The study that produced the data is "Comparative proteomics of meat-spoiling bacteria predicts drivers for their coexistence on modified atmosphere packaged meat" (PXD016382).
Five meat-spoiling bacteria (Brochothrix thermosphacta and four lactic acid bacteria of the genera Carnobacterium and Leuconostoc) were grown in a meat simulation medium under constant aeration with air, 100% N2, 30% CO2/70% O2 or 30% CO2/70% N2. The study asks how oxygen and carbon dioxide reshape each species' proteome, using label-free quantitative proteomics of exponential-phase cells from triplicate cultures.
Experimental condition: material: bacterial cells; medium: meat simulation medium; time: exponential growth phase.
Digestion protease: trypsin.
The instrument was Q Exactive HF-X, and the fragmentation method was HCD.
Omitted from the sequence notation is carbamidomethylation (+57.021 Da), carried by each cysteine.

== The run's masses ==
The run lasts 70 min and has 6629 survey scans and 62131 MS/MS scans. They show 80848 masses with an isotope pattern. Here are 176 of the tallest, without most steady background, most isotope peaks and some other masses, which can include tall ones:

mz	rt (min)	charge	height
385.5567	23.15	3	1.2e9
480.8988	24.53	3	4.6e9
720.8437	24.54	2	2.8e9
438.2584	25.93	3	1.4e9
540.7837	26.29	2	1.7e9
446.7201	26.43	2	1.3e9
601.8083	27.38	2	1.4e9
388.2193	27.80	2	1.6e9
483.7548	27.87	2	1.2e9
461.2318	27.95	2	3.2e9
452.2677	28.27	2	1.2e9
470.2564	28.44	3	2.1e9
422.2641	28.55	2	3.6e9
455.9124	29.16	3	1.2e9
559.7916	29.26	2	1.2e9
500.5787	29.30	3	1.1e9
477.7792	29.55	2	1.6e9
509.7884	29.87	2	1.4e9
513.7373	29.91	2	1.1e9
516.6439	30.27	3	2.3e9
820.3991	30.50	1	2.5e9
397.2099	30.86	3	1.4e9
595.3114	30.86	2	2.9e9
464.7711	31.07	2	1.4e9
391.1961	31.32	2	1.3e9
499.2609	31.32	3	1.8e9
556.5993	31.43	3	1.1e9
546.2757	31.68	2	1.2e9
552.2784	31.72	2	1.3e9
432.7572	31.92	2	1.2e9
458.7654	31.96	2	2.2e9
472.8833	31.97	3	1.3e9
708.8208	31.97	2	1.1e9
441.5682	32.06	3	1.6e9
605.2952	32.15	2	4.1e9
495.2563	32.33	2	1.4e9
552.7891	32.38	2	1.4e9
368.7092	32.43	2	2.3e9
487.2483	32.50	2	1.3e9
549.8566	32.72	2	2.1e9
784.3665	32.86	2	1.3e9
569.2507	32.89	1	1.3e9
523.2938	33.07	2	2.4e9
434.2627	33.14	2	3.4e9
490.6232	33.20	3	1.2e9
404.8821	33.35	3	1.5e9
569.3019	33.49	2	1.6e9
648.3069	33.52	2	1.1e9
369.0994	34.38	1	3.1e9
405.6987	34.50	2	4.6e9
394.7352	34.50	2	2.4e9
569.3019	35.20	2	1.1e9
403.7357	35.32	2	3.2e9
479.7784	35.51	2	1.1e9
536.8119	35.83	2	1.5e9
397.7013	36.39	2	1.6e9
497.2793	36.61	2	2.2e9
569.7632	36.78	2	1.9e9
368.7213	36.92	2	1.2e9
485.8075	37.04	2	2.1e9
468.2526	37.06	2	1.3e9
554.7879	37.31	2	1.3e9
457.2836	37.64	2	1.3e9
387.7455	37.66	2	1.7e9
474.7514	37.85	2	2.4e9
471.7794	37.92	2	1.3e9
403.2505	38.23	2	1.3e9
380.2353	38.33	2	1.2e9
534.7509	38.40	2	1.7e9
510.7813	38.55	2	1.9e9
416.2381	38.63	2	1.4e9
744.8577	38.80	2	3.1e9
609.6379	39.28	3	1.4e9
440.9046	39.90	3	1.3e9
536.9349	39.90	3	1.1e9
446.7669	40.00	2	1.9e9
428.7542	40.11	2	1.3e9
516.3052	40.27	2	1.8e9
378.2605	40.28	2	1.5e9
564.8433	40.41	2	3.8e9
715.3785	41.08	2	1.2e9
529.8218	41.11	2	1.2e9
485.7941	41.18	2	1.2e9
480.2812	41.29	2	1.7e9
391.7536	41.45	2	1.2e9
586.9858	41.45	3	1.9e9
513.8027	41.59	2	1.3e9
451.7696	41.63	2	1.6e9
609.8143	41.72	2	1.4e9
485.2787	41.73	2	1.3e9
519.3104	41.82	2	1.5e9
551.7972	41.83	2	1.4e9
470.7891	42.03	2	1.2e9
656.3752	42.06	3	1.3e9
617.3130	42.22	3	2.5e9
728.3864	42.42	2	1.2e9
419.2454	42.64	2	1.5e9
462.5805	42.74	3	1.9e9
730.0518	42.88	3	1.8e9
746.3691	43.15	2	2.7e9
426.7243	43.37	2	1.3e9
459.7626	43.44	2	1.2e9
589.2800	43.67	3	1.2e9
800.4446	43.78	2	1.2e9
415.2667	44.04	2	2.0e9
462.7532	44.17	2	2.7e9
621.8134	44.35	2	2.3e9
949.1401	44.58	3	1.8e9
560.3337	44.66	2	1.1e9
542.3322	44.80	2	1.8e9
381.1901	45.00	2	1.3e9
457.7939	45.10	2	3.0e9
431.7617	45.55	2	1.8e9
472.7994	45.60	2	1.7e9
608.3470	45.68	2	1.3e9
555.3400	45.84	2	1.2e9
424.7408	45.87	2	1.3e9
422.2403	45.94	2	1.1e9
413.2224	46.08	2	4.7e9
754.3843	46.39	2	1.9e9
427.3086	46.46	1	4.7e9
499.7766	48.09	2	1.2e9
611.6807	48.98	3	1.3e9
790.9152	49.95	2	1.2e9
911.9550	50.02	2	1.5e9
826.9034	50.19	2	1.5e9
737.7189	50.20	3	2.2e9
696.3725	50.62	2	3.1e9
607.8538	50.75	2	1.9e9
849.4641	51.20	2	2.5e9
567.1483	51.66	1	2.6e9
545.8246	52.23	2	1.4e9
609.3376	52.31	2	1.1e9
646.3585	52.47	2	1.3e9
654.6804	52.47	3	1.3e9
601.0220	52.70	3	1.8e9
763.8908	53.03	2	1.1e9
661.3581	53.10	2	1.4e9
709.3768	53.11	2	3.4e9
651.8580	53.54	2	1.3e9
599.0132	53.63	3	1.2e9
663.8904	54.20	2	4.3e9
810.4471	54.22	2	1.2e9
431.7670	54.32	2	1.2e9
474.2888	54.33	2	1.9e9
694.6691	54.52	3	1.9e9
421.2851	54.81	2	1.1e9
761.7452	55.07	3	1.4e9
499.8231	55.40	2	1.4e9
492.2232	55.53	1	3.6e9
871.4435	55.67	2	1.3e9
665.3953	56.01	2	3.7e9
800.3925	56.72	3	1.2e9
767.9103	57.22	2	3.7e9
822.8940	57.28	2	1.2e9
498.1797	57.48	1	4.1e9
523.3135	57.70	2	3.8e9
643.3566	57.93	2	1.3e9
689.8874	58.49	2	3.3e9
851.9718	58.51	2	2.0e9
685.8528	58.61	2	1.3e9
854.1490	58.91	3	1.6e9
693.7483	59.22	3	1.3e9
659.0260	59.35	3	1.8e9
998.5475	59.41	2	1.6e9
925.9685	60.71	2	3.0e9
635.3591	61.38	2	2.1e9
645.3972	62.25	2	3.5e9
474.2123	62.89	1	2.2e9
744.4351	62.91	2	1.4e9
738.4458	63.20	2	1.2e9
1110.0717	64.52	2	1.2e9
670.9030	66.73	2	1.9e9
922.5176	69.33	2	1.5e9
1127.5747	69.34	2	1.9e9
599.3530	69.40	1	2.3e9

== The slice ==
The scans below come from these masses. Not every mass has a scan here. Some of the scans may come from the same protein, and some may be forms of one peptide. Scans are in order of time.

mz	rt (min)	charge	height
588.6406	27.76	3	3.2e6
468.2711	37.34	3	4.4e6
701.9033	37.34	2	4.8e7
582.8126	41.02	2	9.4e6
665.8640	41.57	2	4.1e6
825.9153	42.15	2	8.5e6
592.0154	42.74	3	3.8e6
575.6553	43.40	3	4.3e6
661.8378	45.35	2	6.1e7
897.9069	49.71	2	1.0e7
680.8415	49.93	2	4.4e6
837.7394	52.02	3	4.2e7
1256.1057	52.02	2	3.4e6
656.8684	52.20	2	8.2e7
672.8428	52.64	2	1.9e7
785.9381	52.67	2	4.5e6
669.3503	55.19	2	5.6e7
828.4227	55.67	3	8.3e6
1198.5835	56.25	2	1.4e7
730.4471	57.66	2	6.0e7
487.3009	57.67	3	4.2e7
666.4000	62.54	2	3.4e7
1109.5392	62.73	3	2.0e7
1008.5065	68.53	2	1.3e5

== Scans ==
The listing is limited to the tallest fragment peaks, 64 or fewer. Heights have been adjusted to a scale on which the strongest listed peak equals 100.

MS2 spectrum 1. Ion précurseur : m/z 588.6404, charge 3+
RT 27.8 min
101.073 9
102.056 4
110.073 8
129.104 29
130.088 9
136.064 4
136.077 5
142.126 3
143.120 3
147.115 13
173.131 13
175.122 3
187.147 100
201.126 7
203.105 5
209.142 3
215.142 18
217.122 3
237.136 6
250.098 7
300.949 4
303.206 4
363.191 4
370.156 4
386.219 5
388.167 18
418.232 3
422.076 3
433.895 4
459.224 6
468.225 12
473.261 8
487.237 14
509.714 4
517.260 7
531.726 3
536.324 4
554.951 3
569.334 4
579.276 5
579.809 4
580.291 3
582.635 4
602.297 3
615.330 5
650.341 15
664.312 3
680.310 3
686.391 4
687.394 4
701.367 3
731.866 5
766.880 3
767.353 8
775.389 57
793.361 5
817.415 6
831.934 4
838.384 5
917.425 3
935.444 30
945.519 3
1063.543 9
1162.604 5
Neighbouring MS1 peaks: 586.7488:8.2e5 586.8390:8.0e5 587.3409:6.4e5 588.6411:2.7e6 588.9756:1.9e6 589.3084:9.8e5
Peak annotations:
187.147  a2
775.389  y14++
935.444  y9
129.104  y1-H2O
388.167  int(SYH)
215.142  b2
650.341  y12++
487.237  int(SYHV)
173.131  int(IS-CO)
147.115  y1
468.225  y9++
1063.543  y10
130.088  y1-NH3
110.073  immonium H
767.353  y7
517.260  y14+++
201.126  int(IS)
237.136  int(HV)
459.224  y9-H2O++
579.276  y5
838.384  y8
1162.604  y11
731.866  y13++
136.077  immonium Y
831.934  y15++
363.191  y3
582.635  p-H2O+++
102.056  immonium E
370.156  int(SYH-H2O)
701.367  b6
766.880  y14-NH3++
680.310  y6
917.425  y9-H2O
209.142  int(HV-CO)
602.297  b5
Proposed sequence: TISYHVKPASTSESEK
Conf.: secure

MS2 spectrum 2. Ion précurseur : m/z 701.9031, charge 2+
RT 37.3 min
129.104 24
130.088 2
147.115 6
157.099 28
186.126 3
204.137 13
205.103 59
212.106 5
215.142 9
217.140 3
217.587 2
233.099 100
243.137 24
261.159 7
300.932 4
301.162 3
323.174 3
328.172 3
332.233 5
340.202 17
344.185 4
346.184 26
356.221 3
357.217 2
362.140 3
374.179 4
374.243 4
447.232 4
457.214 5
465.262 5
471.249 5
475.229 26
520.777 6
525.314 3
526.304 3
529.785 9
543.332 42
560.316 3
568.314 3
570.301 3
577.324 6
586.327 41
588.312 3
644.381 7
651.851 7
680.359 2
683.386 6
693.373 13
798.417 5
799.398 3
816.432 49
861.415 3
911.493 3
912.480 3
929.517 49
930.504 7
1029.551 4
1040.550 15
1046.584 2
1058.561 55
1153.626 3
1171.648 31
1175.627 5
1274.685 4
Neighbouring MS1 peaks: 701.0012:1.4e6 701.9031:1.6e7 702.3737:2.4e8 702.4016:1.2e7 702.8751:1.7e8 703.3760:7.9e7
Peak annotations:
129.104  y1-H2O
261.159  y2
147.115  y1
1175.627  y10
374.243  y3
1029.551  b9
1274.685  y11
588.312  y10++
912.480  b8-H2O
799.398  b7-H2O
130.088  y1-NH3
357.217  b3
1046.584  y9
Proposed sequence: KVEEETTLVLNK
Conf.: probable
Further peaks fit a co-eluting peptide: TMIELDGTPNKGK, 2+, precursor 702.37. Ions: y2 204.137, b2 233.099, y3 332.233, b3 346.184, b4 475.229, y5 543.332, y6 644.381, y8 816.432, b8 861.415, y9 929.517, y10 1058.561, y11 1171.648

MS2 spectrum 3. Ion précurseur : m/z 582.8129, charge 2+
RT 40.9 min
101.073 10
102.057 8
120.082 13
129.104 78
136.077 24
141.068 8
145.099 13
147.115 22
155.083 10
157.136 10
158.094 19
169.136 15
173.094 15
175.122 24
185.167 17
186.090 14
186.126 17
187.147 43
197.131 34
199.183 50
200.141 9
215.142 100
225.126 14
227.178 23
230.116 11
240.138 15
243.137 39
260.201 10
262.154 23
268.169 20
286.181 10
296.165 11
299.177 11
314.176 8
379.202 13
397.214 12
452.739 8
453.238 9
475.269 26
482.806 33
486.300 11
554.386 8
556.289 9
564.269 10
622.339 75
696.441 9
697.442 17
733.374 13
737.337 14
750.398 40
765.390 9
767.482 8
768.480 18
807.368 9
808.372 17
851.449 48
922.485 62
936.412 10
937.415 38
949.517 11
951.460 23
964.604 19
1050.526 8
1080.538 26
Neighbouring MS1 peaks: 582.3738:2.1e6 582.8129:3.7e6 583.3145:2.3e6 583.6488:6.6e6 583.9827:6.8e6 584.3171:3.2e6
Peak annotations:
215.142  a2
622.339  y5
922.485  y8
851.449  y7
750.398  y6
243.137  b2
475.269  y4
175.122  y1
262.154  y2
158.094  y1-NH3
173.094  int(AT)
225.126  b2-H2O
145.099  int(AT-CO)
733.374  y6-NH3
120.082  immonium F
397.214  b4-H2O
230.116  int(TQ)
296.165  b3-H2O
101.073  immonium Q
286.181  a3
155.083  int(AT-H2O)
453.238  y8-NH3++
452.739  y8-H2O++
102.057  a1
314.176  b3
Proposed sequence: ELATQFNVSR
Conf.: secure

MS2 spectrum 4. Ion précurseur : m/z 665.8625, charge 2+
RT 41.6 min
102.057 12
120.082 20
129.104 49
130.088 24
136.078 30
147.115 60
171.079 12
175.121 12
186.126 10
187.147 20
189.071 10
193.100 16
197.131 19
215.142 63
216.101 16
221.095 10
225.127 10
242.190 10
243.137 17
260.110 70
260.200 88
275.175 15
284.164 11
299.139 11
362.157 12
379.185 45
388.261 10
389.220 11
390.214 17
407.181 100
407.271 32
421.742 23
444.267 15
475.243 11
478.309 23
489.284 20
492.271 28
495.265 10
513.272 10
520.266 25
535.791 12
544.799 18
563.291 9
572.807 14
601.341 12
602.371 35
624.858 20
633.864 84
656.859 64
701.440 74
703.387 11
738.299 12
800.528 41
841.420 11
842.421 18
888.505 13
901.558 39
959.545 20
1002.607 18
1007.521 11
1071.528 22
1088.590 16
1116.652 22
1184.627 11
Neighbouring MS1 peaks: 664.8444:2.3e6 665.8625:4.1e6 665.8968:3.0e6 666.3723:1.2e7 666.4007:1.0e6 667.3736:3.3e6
Peak annotations:
656.859  p-H2O++
215.142  a2
147.115  y1
129.104  y1-H2O
520.266  b9-NH3++
130.088  y1-NH3
959.545  y9
544.799  y10++
243.137  b2
1088.590  y10
275.175  y3
888.505  y8
102.057  a1
535.791  y10-H2O++
601.341  y11++
703.387  y6
225.127  b2-H2O
388.261  y4
Proposed sequence: EIEAGKWEIGAK
Conf.: secure

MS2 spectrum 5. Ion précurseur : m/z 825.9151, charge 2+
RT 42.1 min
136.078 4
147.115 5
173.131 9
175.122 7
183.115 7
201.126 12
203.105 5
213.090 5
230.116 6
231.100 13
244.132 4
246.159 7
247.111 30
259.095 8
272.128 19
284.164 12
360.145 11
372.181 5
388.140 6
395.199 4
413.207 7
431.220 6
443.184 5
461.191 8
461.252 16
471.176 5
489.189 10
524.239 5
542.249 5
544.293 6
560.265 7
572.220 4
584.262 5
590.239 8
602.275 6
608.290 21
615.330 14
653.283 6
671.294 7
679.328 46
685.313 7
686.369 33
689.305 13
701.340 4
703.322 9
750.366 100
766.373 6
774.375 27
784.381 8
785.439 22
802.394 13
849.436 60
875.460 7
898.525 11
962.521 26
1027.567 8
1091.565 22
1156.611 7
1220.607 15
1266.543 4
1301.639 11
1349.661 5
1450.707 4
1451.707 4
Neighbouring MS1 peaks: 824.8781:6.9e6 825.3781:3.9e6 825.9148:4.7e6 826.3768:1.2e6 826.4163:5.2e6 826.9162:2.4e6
Peak annotations:
750.366  y7
849.436  y8
679.328  y6
686.369  y7-CH4SO
962.521  y9
785.439  y8-CH4SO
1091.565  y10
608.290  y5
461.252  y4
1220.607  y11
615.330  y6-CH4SO
689.305  b6
802.394  b7
231.100  int(TE)
201.126  b2
284.164  b3-H2O
360.145  int(TEE)
898.525  y9-CH4SO
489.189  int(TEEE)
173.131  a2
259.095  int(EE)
461.191  int(TTEE)
1027.567  y10-CH4SO
784.381  b7-H2O
246.159  y2
175.122  y1
183.115  b2-H2O
413.207  b4-H2O
1156.611  y11-CH4SO
671.294  b6-H2O
560.265  b5
431.220  b4
388.140  int(EEE)
544.293  y5-CH4SO
203.105  int(TT)
1349.661  y12
372.181  int(EEL)
542.249  b5-H2O
213.090  int(TE-H2O)
1451.707  y13 M+1
1450.707  y13
Proposed sequence: VTTEEELVAAM[Oxidation]SQAR
Conf.: secure

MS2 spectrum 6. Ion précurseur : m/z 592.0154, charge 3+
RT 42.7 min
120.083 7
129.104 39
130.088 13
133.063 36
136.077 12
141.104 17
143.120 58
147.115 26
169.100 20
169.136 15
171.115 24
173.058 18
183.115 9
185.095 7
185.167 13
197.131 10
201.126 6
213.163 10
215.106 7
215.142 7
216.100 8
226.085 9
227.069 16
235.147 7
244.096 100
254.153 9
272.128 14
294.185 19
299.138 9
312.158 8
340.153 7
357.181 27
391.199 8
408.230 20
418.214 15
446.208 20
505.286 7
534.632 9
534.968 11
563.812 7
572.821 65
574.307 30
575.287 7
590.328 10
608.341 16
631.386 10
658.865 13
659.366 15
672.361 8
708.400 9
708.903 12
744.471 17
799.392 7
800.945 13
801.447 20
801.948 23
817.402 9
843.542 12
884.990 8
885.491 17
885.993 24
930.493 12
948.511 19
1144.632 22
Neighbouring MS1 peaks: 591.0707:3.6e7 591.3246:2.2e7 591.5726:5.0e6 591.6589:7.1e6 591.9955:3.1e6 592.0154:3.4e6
Peak annotations:
129.104  y1-H2O
147.115  y1
744.471  y6
130.088  y1-NH3
843.542  y7
930.493  b8
631.386  y5
817.402  b7
799.392  b7-H2O
Proposed sequence: KVEEETTLVLNKIEK isolated at M+1
Conf.: probable

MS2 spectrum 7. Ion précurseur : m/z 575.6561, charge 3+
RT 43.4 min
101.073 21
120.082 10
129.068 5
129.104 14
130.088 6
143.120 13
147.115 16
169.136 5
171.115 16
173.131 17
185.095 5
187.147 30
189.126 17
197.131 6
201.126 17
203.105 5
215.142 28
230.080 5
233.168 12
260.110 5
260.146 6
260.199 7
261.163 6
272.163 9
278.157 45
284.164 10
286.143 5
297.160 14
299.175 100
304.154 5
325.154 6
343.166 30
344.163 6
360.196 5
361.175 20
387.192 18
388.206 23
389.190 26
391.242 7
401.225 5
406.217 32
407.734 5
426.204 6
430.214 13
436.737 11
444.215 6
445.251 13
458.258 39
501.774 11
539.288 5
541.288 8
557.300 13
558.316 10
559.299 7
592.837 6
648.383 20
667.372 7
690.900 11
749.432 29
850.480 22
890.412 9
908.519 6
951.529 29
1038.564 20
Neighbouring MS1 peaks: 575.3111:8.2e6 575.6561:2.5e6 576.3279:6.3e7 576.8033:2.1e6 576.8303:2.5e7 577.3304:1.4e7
Peak annotations:
101.073  a2
690.900  y11++
667.372  y5
908.519  y7
344.163  b4
592.837  y9++
129.068  b2
Proposed sequence: GANTPVYIQIHNQIR isolated at M+1
Conf.: uncertain

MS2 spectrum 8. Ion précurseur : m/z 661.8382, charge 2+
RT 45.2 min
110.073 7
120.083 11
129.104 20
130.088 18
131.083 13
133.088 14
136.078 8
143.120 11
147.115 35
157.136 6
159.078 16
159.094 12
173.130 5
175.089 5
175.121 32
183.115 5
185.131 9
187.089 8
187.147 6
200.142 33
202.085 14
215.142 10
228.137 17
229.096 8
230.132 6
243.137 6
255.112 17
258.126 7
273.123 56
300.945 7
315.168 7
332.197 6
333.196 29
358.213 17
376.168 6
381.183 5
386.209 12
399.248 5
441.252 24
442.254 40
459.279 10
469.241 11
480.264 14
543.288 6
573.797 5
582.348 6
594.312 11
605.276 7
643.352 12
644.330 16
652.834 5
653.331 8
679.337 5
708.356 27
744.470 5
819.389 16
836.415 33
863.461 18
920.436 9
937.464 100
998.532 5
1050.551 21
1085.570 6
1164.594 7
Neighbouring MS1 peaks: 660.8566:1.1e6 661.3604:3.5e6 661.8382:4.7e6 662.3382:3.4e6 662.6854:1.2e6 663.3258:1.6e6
Peak annotations:
937.464  y7
273.123  b3
147.115  y1
200.142  int(NL-CO)
836.415  y6
333.196  y2
708.356  y5
1050.551  y8
129.104  y1-H2O
130.088  y1-NH3
358.213  a4
228.137  int(NL)
255.112  b3-H2O
819.389  y6-NH3
159.078  b2
480.264  y3
202.085  int(SN)
131.083  a2
386.209  b4
159.094  immonium W
120.083  immonium F
594.312  y4
469.241  y7++
215.142  int(LT)
920.436  y7-NH3
229.096  int(NN)
1164.594  y9
315.168  int(SNL)
187.147  int(LT-CO)
376.168  int(NNF)
652.834  p-H2O++
573.797  y9-H2O++
Proposed sequence: ASNLTQNNFWK
Conf.: secure

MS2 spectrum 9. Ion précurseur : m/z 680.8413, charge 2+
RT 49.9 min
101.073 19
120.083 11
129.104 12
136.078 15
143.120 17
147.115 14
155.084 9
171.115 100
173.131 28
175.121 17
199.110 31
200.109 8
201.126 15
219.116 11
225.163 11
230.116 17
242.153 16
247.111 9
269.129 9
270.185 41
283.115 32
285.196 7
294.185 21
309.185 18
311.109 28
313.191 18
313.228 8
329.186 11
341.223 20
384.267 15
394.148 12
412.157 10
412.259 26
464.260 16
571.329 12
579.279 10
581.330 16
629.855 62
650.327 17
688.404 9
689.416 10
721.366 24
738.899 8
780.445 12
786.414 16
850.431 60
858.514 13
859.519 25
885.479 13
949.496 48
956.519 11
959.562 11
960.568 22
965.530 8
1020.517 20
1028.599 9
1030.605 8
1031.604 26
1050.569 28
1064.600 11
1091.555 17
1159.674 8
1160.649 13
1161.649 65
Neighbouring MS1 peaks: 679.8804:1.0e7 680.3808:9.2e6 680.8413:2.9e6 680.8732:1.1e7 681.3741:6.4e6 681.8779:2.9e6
Peak annotations:
283.115  a2
1050.569  y9
311.109  b2
175.121  y1
136.078  immonium Y
394.148  b3-H2O
412.157  b3
247.111  b2-CH4SO
Proposed sequence: M[Oxidation]YTVGNYLLDR
Conf.: probable
Further peaks fit a co-eluting peptide: GLVAAVEAADAM[Oxidation]VK, 2+, precursor 680.87. Ions: y1 147.115, b2 171.115, b3 270.185, b4 341.223, b5 412.259, y4 464.260, y6 650.327, y7 721.366, y10 1020.517, y11 1091.555

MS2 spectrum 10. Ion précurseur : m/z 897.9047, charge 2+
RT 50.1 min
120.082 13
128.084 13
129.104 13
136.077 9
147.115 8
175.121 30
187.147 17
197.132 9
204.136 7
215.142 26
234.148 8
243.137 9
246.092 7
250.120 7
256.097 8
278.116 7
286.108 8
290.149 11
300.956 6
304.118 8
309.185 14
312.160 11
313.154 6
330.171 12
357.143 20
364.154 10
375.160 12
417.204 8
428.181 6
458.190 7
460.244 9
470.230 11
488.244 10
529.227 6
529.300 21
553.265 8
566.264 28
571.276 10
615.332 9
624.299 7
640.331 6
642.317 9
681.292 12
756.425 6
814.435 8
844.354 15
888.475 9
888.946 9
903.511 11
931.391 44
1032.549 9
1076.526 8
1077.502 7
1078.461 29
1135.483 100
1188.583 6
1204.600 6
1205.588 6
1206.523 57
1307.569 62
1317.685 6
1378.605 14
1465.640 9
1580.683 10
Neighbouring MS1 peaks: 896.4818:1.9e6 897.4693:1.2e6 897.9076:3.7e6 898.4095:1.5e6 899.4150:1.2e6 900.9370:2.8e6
Peak annotations:
1135.483  y9
1307.569  y11
1206.523  y10
931.391  y7
175.121  y1
1078.461  y8
566.264  y4
215.142  b2
187.147  a2
844.354  y6
1378.605  y12
120.082  immonium F
681.292  y5
330.171  b3
470.230  b5-H2O
312.160  b3-H2O
290.149  y2
571.276  b6-H2O
488.244  b5
1580.683  y14
642.317  b7-H2O
1465.640  y13
197.132  b2-H2O
460.244  a5
136.077  immonium Y
417.204  b4
304.118  int(TDS)
286.108  int(TDS-H2O)
Proposed sequence: LTDSATAGFSYDFEDR
Conf.: secure

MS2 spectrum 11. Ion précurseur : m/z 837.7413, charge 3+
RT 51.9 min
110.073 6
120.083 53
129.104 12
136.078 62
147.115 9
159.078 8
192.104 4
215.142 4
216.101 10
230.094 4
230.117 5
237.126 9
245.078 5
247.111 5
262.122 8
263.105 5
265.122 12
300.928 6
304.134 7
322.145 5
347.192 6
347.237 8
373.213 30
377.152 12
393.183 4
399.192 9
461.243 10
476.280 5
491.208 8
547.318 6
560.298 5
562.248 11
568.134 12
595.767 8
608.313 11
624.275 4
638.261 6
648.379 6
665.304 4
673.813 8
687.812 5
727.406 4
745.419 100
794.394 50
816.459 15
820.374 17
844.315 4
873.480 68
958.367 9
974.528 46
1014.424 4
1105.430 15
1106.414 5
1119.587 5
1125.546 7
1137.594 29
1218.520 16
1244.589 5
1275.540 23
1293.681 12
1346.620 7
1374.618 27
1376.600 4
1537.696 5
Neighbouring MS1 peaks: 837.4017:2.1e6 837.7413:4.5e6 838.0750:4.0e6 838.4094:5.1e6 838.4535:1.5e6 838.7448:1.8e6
Peak annotations:
745.419  y7
873.480  y9
136.078  immonium Y
120.083  immonium F
974.528  y10
373.213  y7++
1137.594  y11
1374.618  b13
1275.540  b12
1218.520  b11
816.459  y8
1105.430  b10
129.104  y1-H2O
377.152  b4
1293.681  y13
265.122  int(YT)
147.115  y1
237.126  int(YT-CO)
399.192  int(PTAE)
958.367  b9
347.237  y3
262.122  b3
159.078  int(TG)
304.134  int(YTG-H2O)
1346.620  a13
1125.546  y21++
110.073  immonium H
547.318  y5
263.105  int(FD)
560.298  y11-H2O++
322.145  int(YTG)
230.117  int(TGA)
245.078  int(DE)
687.812  b13++
476.280  y4
1119.587  y11-H2O
1537.696  b14
247.111  int(YT-H2O)
727.406  y7-H2O
393.183  int(YTGA)
Proposed sequence: GGFDEEDAHFIGVYTGAPTAESIK
Conf.: secure

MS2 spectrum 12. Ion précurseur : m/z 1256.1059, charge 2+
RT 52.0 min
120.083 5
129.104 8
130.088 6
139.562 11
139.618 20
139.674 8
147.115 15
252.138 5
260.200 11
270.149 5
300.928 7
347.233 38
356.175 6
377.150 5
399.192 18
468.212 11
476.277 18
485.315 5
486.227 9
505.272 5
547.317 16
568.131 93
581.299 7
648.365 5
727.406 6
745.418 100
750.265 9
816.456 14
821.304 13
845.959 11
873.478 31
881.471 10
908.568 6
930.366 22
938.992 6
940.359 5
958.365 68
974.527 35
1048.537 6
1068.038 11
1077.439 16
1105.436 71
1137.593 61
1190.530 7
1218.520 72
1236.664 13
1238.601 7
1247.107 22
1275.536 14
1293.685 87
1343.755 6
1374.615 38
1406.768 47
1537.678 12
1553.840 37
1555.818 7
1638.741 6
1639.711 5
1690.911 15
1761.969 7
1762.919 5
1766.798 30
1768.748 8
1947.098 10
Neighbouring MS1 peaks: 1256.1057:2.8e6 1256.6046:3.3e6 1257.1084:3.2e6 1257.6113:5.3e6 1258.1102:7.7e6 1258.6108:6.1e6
The same neutral mass as scan 11, at another charge and at about the same time. Recurring here: scan 11's y4, y5, y7, y8, y9, y10, y11 and y13.
Peak annotations:
745.418  y7
1293.685  y13
1218.520  b11
1105.436  b10
958.365  b9
1137.593  y11
1406.768  y14
1374.615  b13
347.233  y3
1553.840  y15
974.527  y10
873.478  y9
1766.798  b17
930.366  a9
1247.107  p-H2O++
399.192  int(PTAE)
476.277  y4
547.317  y5
1077.439  a10
147.115  y1
1690.911  y16
1275.536  b12
816.456  y8
821.304  b8
1236.664  y12
1537.678  b14
260.200  y2
845.959  y16++
1068.038  y20++
881.471  y17++
750.265  b7
486.227  int(PTAES)
129.104  y1-H2O
1190.530  a11
1638.741  b15
130.088  y1-NH3
356.175  int(AHF)
727.406  y7-H2O
938.992  y18++
377.150  b4
252.138  int(APT-H2O)
270.149  int(APT)
120.083  immonium F
940.359  b9-H2O
648.365  y6
Proposed sequence: GGFDEEDAHFIGVYTGAPTAESIK
Conf.: secure

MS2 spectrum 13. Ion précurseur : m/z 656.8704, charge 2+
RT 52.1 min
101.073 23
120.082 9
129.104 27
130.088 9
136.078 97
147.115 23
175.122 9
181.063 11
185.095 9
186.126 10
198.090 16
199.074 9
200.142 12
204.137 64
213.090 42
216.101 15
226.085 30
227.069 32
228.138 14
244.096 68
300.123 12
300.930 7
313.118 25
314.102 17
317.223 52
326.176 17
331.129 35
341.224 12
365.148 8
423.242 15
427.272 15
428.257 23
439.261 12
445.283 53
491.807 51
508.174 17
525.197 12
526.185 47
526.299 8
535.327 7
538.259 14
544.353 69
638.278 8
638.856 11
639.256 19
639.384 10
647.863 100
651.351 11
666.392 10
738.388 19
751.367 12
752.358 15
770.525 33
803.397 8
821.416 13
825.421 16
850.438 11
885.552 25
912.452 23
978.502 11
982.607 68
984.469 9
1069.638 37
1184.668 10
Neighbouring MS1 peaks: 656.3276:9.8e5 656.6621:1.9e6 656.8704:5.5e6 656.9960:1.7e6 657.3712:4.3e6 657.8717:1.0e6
Peak annotations:
647.863  p-H2O++
544.353  y5
982.607  y9
244.096  b2
204.137  y2
445.283  y4
317.223  y3
491.807  y9++
526.185  b5-NH3
213.090  int(PD)
1069.638  y10
331.129  b3
770.525  y7
227.069  b2-NH3
226.085  b2-H2O
129.104  y1-H2O
885.552  y8
313.118  b3-H2O
428.257  y4-NH3
147.115  y1
101.073  a1
314.102  b3-NH3
326.176  int(PDL)
752.358  b7-NH3
427.272  y4-H2O
216.101  a2
228.138  int(VQ)
751.367  b7-H2O
341.224  int(LVQ)
300.123  int(DSP)
200.142  int(VQ-CO)
439.261  int(PDLL)
525.197  b5-H2O
978.502  b9-H2O
850.438  b8-H2O
186.126  y2-H2O
1184.668  y11
666.392  int(PDLLVQ)
130.088  y1-NH3
185.095  int(SP)
535.327  y10++
Proposed sequence: QDSPDLLVQLGK
Conf.: secure

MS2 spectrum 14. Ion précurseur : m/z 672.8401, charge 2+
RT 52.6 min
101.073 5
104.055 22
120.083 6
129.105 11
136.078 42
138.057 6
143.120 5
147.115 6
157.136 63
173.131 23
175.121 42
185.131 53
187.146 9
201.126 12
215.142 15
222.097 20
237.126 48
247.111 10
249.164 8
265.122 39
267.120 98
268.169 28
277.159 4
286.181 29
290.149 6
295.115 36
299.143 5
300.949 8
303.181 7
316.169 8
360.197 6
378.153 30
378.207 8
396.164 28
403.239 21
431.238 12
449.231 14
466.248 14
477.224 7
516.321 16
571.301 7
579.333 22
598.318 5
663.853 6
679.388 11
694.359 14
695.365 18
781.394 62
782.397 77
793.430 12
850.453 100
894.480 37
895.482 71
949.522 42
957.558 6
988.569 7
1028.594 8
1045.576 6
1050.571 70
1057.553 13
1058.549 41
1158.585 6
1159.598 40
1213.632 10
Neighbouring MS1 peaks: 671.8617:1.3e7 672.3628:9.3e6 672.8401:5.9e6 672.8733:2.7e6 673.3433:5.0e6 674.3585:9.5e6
Against scan 9, this peptide measures about 16.00 Da lighter. Recurring here: that scan's y1 and y9. Moved by the same mass: scan 9's b2 to 295.115, b3 to 396.164.
Peak annotations:
850.453  y7
267.120  a2
1050.571  y9
136.078  immonium Y
175.121  y1
949.522  y8
295.115  b2
378.153  b3-H2O
396.164  b3
104.055  immonium M
403.239  y3
516.321  y4
793.430  y6
679.388  y5
1213.632  y10
477.224  b4-H2O
290.149  y2
598.318  y10-H2O++
Proposed sequence: MYTVGNYLLDR
Conf.: probable
Further peaks fit a co-eluting peptide: ALTYLSDLYQR, 2+, precursor 671.86. Ions: b2 185.131, b3 286.181, y2 303.181, y3 466.248, y4 579.333, y5 694.359, y6 781.394, y7 894.480

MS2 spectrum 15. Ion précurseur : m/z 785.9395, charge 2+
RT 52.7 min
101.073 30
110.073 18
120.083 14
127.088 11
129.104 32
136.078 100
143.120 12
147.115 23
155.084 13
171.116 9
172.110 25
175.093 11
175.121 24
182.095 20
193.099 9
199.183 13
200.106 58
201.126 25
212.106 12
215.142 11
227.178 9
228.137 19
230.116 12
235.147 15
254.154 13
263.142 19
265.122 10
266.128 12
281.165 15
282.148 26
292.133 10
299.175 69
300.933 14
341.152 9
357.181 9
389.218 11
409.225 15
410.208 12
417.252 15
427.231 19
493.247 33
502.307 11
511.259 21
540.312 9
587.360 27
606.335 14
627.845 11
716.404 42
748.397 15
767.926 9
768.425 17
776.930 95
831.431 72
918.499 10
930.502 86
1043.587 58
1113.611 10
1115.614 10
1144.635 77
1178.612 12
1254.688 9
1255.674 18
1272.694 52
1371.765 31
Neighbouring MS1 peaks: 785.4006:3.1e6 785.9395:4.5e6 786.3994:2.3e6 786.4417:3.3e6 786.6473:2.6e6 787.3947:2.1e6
Peak annotations:
776.930  p-H2O++
930.502  y8
1144.635  y10
831.431  y7
299.175  b3
1043.587  y9
200.106  b2
1272.694  y11
716.404  y6
1371.765  y12
101.073  a1
587.360  y5
282.148  b3-NH3
172.110  a2
175.121  y1
511.259  b5-NH3
182.095  b2-H2O
228.137  int(VQ)
1255.674  y11-NH3
281.165  b3-H2O
409.225  b4-H2O
417.252  y3
199.183  int(IL-CO)
212.106  int(QT-H2O)
230.116  int(QT)
143.120  int(AV-CO)
410.208  b4-NH3
215.142  int(TL)
627.845  y11-H2O++
171.116  int(AV)
227.178  int(IL)
1254.688  y11-H2O
Proposed sequence: QAVQTLVDEGILER
Conf.: secure

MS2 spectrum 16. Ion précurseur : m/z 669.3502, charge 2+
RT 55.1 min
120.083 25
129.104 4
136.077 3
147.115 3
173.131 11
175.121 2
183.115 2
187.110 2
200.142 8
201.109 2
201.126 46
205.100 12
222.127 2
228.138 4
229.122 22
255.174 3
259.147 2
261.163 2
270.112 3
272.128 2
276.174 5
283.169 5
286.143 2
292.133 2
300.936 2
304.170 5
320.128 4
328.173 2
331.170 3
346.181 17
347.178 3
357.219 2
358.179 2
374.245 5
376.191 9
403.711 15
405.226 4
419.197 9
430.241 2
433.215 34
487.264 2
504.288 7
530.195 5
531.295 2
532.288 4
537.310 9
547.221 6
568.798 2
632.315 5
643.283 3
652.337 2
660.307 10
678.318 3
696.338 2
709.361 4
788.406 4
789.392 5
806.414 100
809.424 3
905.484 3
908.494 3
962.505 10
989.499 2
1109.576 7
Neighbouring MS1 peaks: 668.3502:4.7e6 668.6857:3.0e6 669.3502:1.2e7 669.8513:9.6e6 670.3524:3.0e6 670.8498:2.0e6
Peak annotations:
806.414  y7
201.126  a2
433.215  b4
120.083  immonium F
229.122  b2
346.181  y6-H2O++
403.711  y7++
205.100  int(FG)
962.505  y9
660.307  int(PGDYNL)
376.191  b3
537.310  y4
200.142  int(NL-CO)
504.288  a5
1109.576  y10
547.221  int(PGDYN)
789.392  y7-NH3
304.170  int(FGV)
374.245  y3
709.361  y6
228.138  int(NL)
532.288  b5
788.406  y7-H2O
129.104  y1-H2O
270.112  int(PGD)
905.484  y8
136.077  immonium Y
147.115  y1
358.179  b3-H2O
357.219  y3-NH3
261.163  int(IF)
652.337  y5
Proposed sequence: DIFGVPGDYNLK
Conf.: secure

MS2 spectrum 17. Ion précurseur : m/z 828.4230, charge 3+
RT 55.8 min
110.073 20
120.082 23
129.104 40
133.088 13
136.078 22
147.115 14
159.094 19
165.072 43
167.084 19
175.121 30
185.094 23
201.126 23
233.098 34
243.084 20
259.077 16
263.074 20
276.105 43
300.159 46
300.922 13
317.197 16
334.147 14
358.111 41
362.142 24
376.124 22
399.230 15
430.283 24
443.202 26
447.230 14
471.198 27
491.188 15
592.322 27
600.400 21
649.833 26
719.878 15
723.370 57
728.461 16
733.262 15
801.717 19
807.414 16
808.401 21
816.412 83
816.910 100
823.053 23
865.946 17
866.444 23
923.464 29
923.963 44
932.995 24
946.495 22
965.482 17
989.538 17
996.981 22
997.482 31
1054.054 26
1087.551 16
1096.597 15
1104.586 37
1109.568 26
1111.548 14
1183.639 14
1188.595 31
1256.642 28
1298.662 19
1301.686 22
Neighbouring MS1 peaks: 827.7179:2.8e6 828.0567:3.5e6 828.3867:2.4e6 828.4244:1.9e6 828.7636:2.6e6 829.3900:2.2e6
Peak annotations:
276.105  b2
1104.586  y21++
1188.595  y11
175.121  y1
1054.054  y20++
932.995  y18++
1301.686  y12
110.073  immonium H
989.538  y19++
259.077  b2-NH3
1087.551  y10
719.878  y13++
Proposed sequence: M[Oxidation]QTEINGAIAHLTADNALAEIDR
Conf.: probable

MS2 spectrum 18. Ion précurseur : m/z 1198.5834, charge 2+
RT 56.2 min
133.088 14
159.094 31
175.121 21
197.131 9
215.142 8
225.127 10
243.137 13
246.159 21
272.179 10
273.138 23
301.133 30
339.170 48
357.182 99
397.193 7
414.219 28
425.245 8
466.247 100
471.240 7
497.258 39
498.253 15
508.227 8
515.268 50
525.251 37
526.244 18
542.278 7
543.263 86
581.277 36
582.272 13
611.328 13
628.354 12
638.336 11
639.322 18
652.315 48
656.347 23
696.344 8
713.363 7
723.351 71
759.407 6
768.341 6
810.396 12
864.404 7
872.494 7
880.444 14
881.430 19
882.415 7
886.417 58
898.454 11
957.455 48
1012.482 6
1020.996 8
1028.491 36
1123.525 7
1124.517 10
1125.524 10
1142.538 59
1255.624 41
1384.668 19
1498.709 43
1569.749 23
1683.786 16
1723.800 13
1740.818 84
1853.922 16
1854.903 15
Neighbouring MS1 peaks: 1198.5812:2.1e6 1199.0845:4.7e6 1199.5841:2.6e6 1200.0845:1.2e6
Peak annotations:
466.247  y4
357.182  b3
543.263  b4
1740.818  y17
723.351  y7
1142.538  y11
886.417  y8
515.268  a4
957.455  y9
339.170  b3-H2O
652.315  y6
1498.709  y14
1255.624  y12
525.251  b4-H2O
1028.491  y10
581.277  y5
159.094  immonium W
301.133  int(NW)
414.219  int(LNW)
1569.749  y15
273.138  int(NW-CO)
656.347  b5
175.121  y1
246.159  y2
1384.668  y13
881.430  b8-NH3
639.322  b5-NH3
1683.786  y16
880.444  b8-H2O
243.137  b2
1723.800  y17-NH3
628.354  a5
810.396  b7-NH3
898.454  b8
638.336  b5-H2O
225.127  b2-H2O
1125.524  b10-NH3 M+1
1124.517  b10-NH3
696.344  b6-NH3
215.142  a2
1123.525  b10-H2O
471.240  int(NWIG)
Proposed sequence: ELNWIGNANELNAAYAADGYAR
Conf.: secure

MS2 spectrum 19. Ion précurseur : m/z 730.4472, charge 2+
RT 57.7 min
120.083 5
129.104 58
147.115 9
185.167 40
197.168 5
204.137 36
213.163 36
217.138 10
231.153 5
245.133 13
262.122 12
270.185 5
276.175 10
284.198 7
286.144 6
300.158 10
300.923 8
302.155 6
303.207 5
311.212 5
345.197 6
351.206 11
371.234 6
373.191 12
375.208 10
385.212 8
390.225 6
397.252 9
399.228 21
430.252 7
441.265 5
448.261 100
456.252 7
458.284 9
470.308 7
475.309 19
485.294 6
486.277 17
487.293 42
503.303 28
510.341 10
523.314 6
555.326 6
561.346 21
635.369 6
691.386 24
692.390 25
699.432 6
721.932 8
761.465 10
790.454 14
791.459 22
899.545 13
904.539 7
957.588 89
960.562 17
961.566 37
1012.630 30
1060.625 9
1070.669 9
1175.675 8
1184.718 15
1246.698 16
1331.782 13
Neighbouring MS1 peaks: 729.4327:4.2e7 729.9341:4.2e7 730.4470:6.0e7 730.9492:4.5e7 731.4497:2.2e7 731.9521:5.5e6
Peak annotations:
448.261  y4
957.588  y9
129.104  y1-H2O
204.137  y2
1012.630  b9
503.303  b4
561.346  y5
475.309  a4
486.277  b4-NH3
1184.718  y11
245.133  int(PF)
1331.782  y12
899.545  b8
373.191  b3-NH3
262.122  int(FN)
351.206  y3
761.465  y7
276.175  b2
217.138  int(PF-CO)
375.208  int(FNL)
147.115  y1
397.252  int(PVTV)
1070.669  y10
721.932  p-NH3++
430.252  y4-H2O
302.155  int(PFG)
485.294  b4-H2O
699.432  b6
120.083  immonium F
Proposed sequence: KFNLPVTVLPFGK
Conf.: secure
Further peaks fit a co-eluting peptide: VLADVGLVGFPSVGK, 2+, precursor 729.43. Ions: b2 213.163, b3 284.198, y3 303.207, b4 399.228, y5 487.293, y7 691.386, y8 790.454, y10 960.562

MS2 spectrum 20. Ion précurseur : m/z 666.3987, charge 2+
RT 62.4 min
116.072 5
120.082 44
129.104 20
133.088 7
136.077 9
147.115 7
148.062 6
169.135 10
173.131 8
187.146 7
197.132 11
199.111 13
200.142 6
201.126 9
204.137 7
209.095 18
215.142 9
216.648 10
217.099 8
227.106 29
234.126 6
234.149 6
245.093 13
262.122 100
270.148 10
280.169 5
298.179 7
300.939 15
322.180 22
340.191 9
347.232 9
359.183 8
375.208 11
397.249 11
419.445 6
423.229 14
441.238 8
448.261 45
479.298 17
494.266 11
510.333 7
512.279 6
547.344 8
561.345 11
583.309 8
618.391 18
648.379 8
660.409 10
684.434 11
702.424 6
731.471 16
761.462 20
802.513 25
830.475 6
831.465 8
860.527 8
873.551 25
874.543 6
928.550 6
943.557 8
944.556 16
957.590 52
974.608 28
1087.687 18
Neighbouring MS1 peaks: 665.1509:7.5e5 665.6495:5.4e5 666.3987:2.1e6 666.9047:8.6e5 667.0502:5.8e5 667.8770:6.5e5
Against scan 19, the neutral mass is about 128.10 Da lighter. Shared peaks include scan 19's y1, y2, y4, y5, y7 and y9. Shifted by that mass: scan 19's b4 to 375.208 (b3 here).
Peak annotations:
262.122  b2
957.590  y9
448.261  y4
120.082  immonium F
129.104  y1-H2O
761.462  y7
479.298  y9++
245.093  b2-NH3
561.345  y5
397.249  int(PVTV)
375.208  b3
860.527  y8
147.115  y1
510.333  int(PVTVL)
204.137  y2
298.179  int(PVT)
234.126  a2
280.169  int(PVT-H2O)
Proposed sequence: FNLPVTVLPFGK
Conf.: secure

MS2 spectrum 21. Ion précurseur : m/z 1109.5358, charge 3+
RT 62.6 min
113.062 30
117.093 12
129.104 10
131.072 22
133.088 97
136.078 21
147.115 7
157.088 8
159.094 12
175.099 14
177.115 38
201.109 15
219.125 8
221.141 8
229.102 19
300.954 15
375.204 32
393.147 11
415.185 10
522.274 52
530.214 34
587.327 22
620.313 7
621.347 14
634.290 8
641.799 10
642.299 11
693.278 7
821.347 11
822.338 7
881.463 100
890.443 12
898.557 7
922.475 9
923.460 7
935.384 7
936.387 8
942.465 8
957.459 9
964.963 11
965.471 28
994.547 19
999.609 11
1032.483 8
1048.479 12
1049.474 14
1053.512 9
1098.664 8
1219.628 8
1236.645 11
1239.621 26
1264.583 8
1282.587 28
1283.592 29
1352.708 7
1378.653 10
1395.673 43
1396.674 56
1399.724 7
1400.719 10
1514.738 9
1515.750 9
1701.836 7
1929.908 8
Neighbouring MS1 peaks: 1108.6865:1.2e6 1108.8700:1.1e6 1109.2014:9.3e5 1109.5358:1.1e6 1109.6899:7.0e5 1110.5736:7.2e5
Peak annotations:
881.463  y8
1396.674  b12 M+1
522.274  y5
1395.673  b12
530.214  int(PMWD)
375.204  y4
1283.592  b11 M+1
1282.587  b11
965.471  y16++ M+1
136.078  immonium Y
994.547  y9
621.347  y6
159.094  immonium W
890.443  b8
1236.645  y11
964.963  y16++
393.147  int(YND)
642.299  b11++ M+1
129.104  y1-H2O
1378.653  b12-NH3
1400.719  y12 M+1
641.799  b11++
415.185  int(PMW)
1515.750  y13 M+1
1053.512  b9
1514.738  y13
1264.583  b11-H2O
1219.628  y11-NH3
693.278  int(PMWDY)
147.115  y1
1399.724  y12
Proposed sequence: EIHGPNELYNDIPMWDYQNLPYVFGGNK isolated at M+3
Conf.: favoured
Could also be: EIHGPNELYNDIPMWDYQN[Deamidated]LPYVFGGNK isolated at M+2 (outside chance)
Either deamidation, or the instrument picked a heavier isotope.

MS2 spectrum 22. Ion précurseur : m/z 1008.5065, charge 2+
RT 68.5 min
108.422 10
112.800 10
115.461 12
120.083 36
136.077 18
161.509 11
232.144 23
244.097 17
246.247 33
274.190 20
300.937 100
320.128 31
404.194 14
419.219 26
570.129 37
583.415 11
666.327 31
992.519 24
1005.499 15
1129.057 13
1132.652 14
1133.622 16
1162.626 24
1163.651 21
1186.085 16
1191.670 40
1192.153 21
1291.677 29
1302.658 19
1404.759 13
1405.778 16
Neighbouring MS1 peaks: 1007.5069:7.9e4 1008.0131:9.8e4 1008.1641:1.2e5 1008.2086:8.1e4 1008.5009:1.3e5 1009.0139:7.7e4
Peak annotations: no assignments
Proposed sequence: not identified

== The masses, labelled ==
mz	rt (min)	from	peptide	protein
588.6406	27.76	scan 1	TISYHVKPASTSESEK	GntR family transcriptional regulator (A0AAW9JQ40)
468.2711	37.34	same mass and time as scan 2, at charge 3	KVEEETTLVLNK	Alpha-keto-acid decarboxylase (A0AAW9JPW6)
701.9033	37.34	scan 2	KVEEETTLVLNK	Alpha-keto-acid decarboxylase (A0AAW9JPW6)
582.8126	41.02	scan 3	ELATQFNVSR	GntR family transcriptional regulator (A0AAW9JQ40)
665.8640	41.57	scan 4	EIEAGKWEIGAK	GntR family transcriptional regulator (A0AAW9JQ40)
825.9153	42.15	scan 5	VTTEEELVAAM[Oxidation]SQAR	Alpha-keto-acid decarboxylase (A0AAW9JPW6)
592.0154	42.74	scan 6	KVEEETTLVLNKIEK isolated at M+1	Alpha-keto-acid decarboxylase (A0AAW9JPW6)
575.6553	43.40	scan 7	GANTPVYIQIHNQIR isolated at M+1 (uncertain)	GntR family transcriptional regulator (A0AAW9JQ40), if the peptide is right
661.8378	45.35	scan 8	ASNLTQNNFWK	Alpha-keto-acid decarboxylase (A0AAW9JPW6)
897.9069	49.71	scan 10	LTDSATAGFSYDFEDR	Alpha-keto-acid decarboxylase (A0AAW9JPW6)
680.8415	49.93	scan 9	M[Oxidation]YTVGNYLLDR	Alpha-keto-acid decarboxylase (A0AAW9JPW6)
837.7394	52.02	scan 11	GGFDEEDAHFIGVYTGAPTAESIK	Alpha-keto-acid decarboxylase (A0AAW9JPW6)
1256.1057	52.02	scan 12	GGFDEEDAHFIGVYTGAPTAESIK	Alpha-keto-acid decarboxylase (A0AAW9JPW6)
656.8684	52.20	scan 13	QDSPDLLVQLGK	Alpha-keto-acid decarboxylase (A0AAW9JPW6)
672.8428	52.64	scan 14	MYTVGNYLLDR	Alpha-keto-acid decarboxylase (A0AAW9JPW6)
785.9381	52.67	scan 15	QAVQTLVDEGILER	GntR family transcriptional regulator (A0AAW9JQ40)
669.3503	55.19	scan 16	DIFGVPGDYNLK	Alpha-keto-acid decarboxylase (A0AAW9JPW6)
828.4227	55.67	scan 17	M[Oxidation]QTEINGAIAHLTADNALAEIDR	Alpha-keto-acid decarboxylase (A0AAW9JPW6)
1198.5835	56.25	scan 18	ELNWIGNANELNAAYAADGYAR	Alpha-keto-acid decarboxylase (A0AAW9JPW6)
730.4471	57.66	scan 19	KFNLPVTVLPFGK	Alpha-keto-acid decarboxylase (A0AAW9JPW6)
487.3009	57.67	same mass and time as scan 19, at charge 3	KFNLPVTVLPFGK	Alpha-keto-acid decarboxylase (A0AAW9JPW6)
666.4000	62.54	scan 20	FNLPVTVLPFGK	Alpha-keto-acid decarboxylase (A0AAW9JPW6)
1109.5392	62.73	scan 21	EIHGPNELYNDIPMWDYQNLPYVFGGNK isolated at M+3 (uncertain)	Alpha-keto-acid decarboxylase (A0AAW9JPW6)
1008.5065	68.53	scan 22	unassigned	-

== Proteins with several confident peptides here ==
- Scans 1, 3, 4 and 15: 4 peptides of GntR family transcriptional regulator (RAK27_08960, A0AAW9JQ40). These scans cover residues 18-29, 35-44, 49-62 and 100-115 of its 237 residues. Scan 7 may belong here too.
- Scans 2, 5, 6, 8, 9, 10, 11, 12, 13, 14, 16, 17, 18, 19, 20 and 21: 14 peptides of Alpha-keto-acid decarboxylase (RAK27_02495, A0AAW9JPW6). These scans cover residues 1-11, 19-30, 40-61, 126-148, 186-200, 231-267, 283-298, 352-362, 465-492, 500-514 and 530-541 of its 548 residues.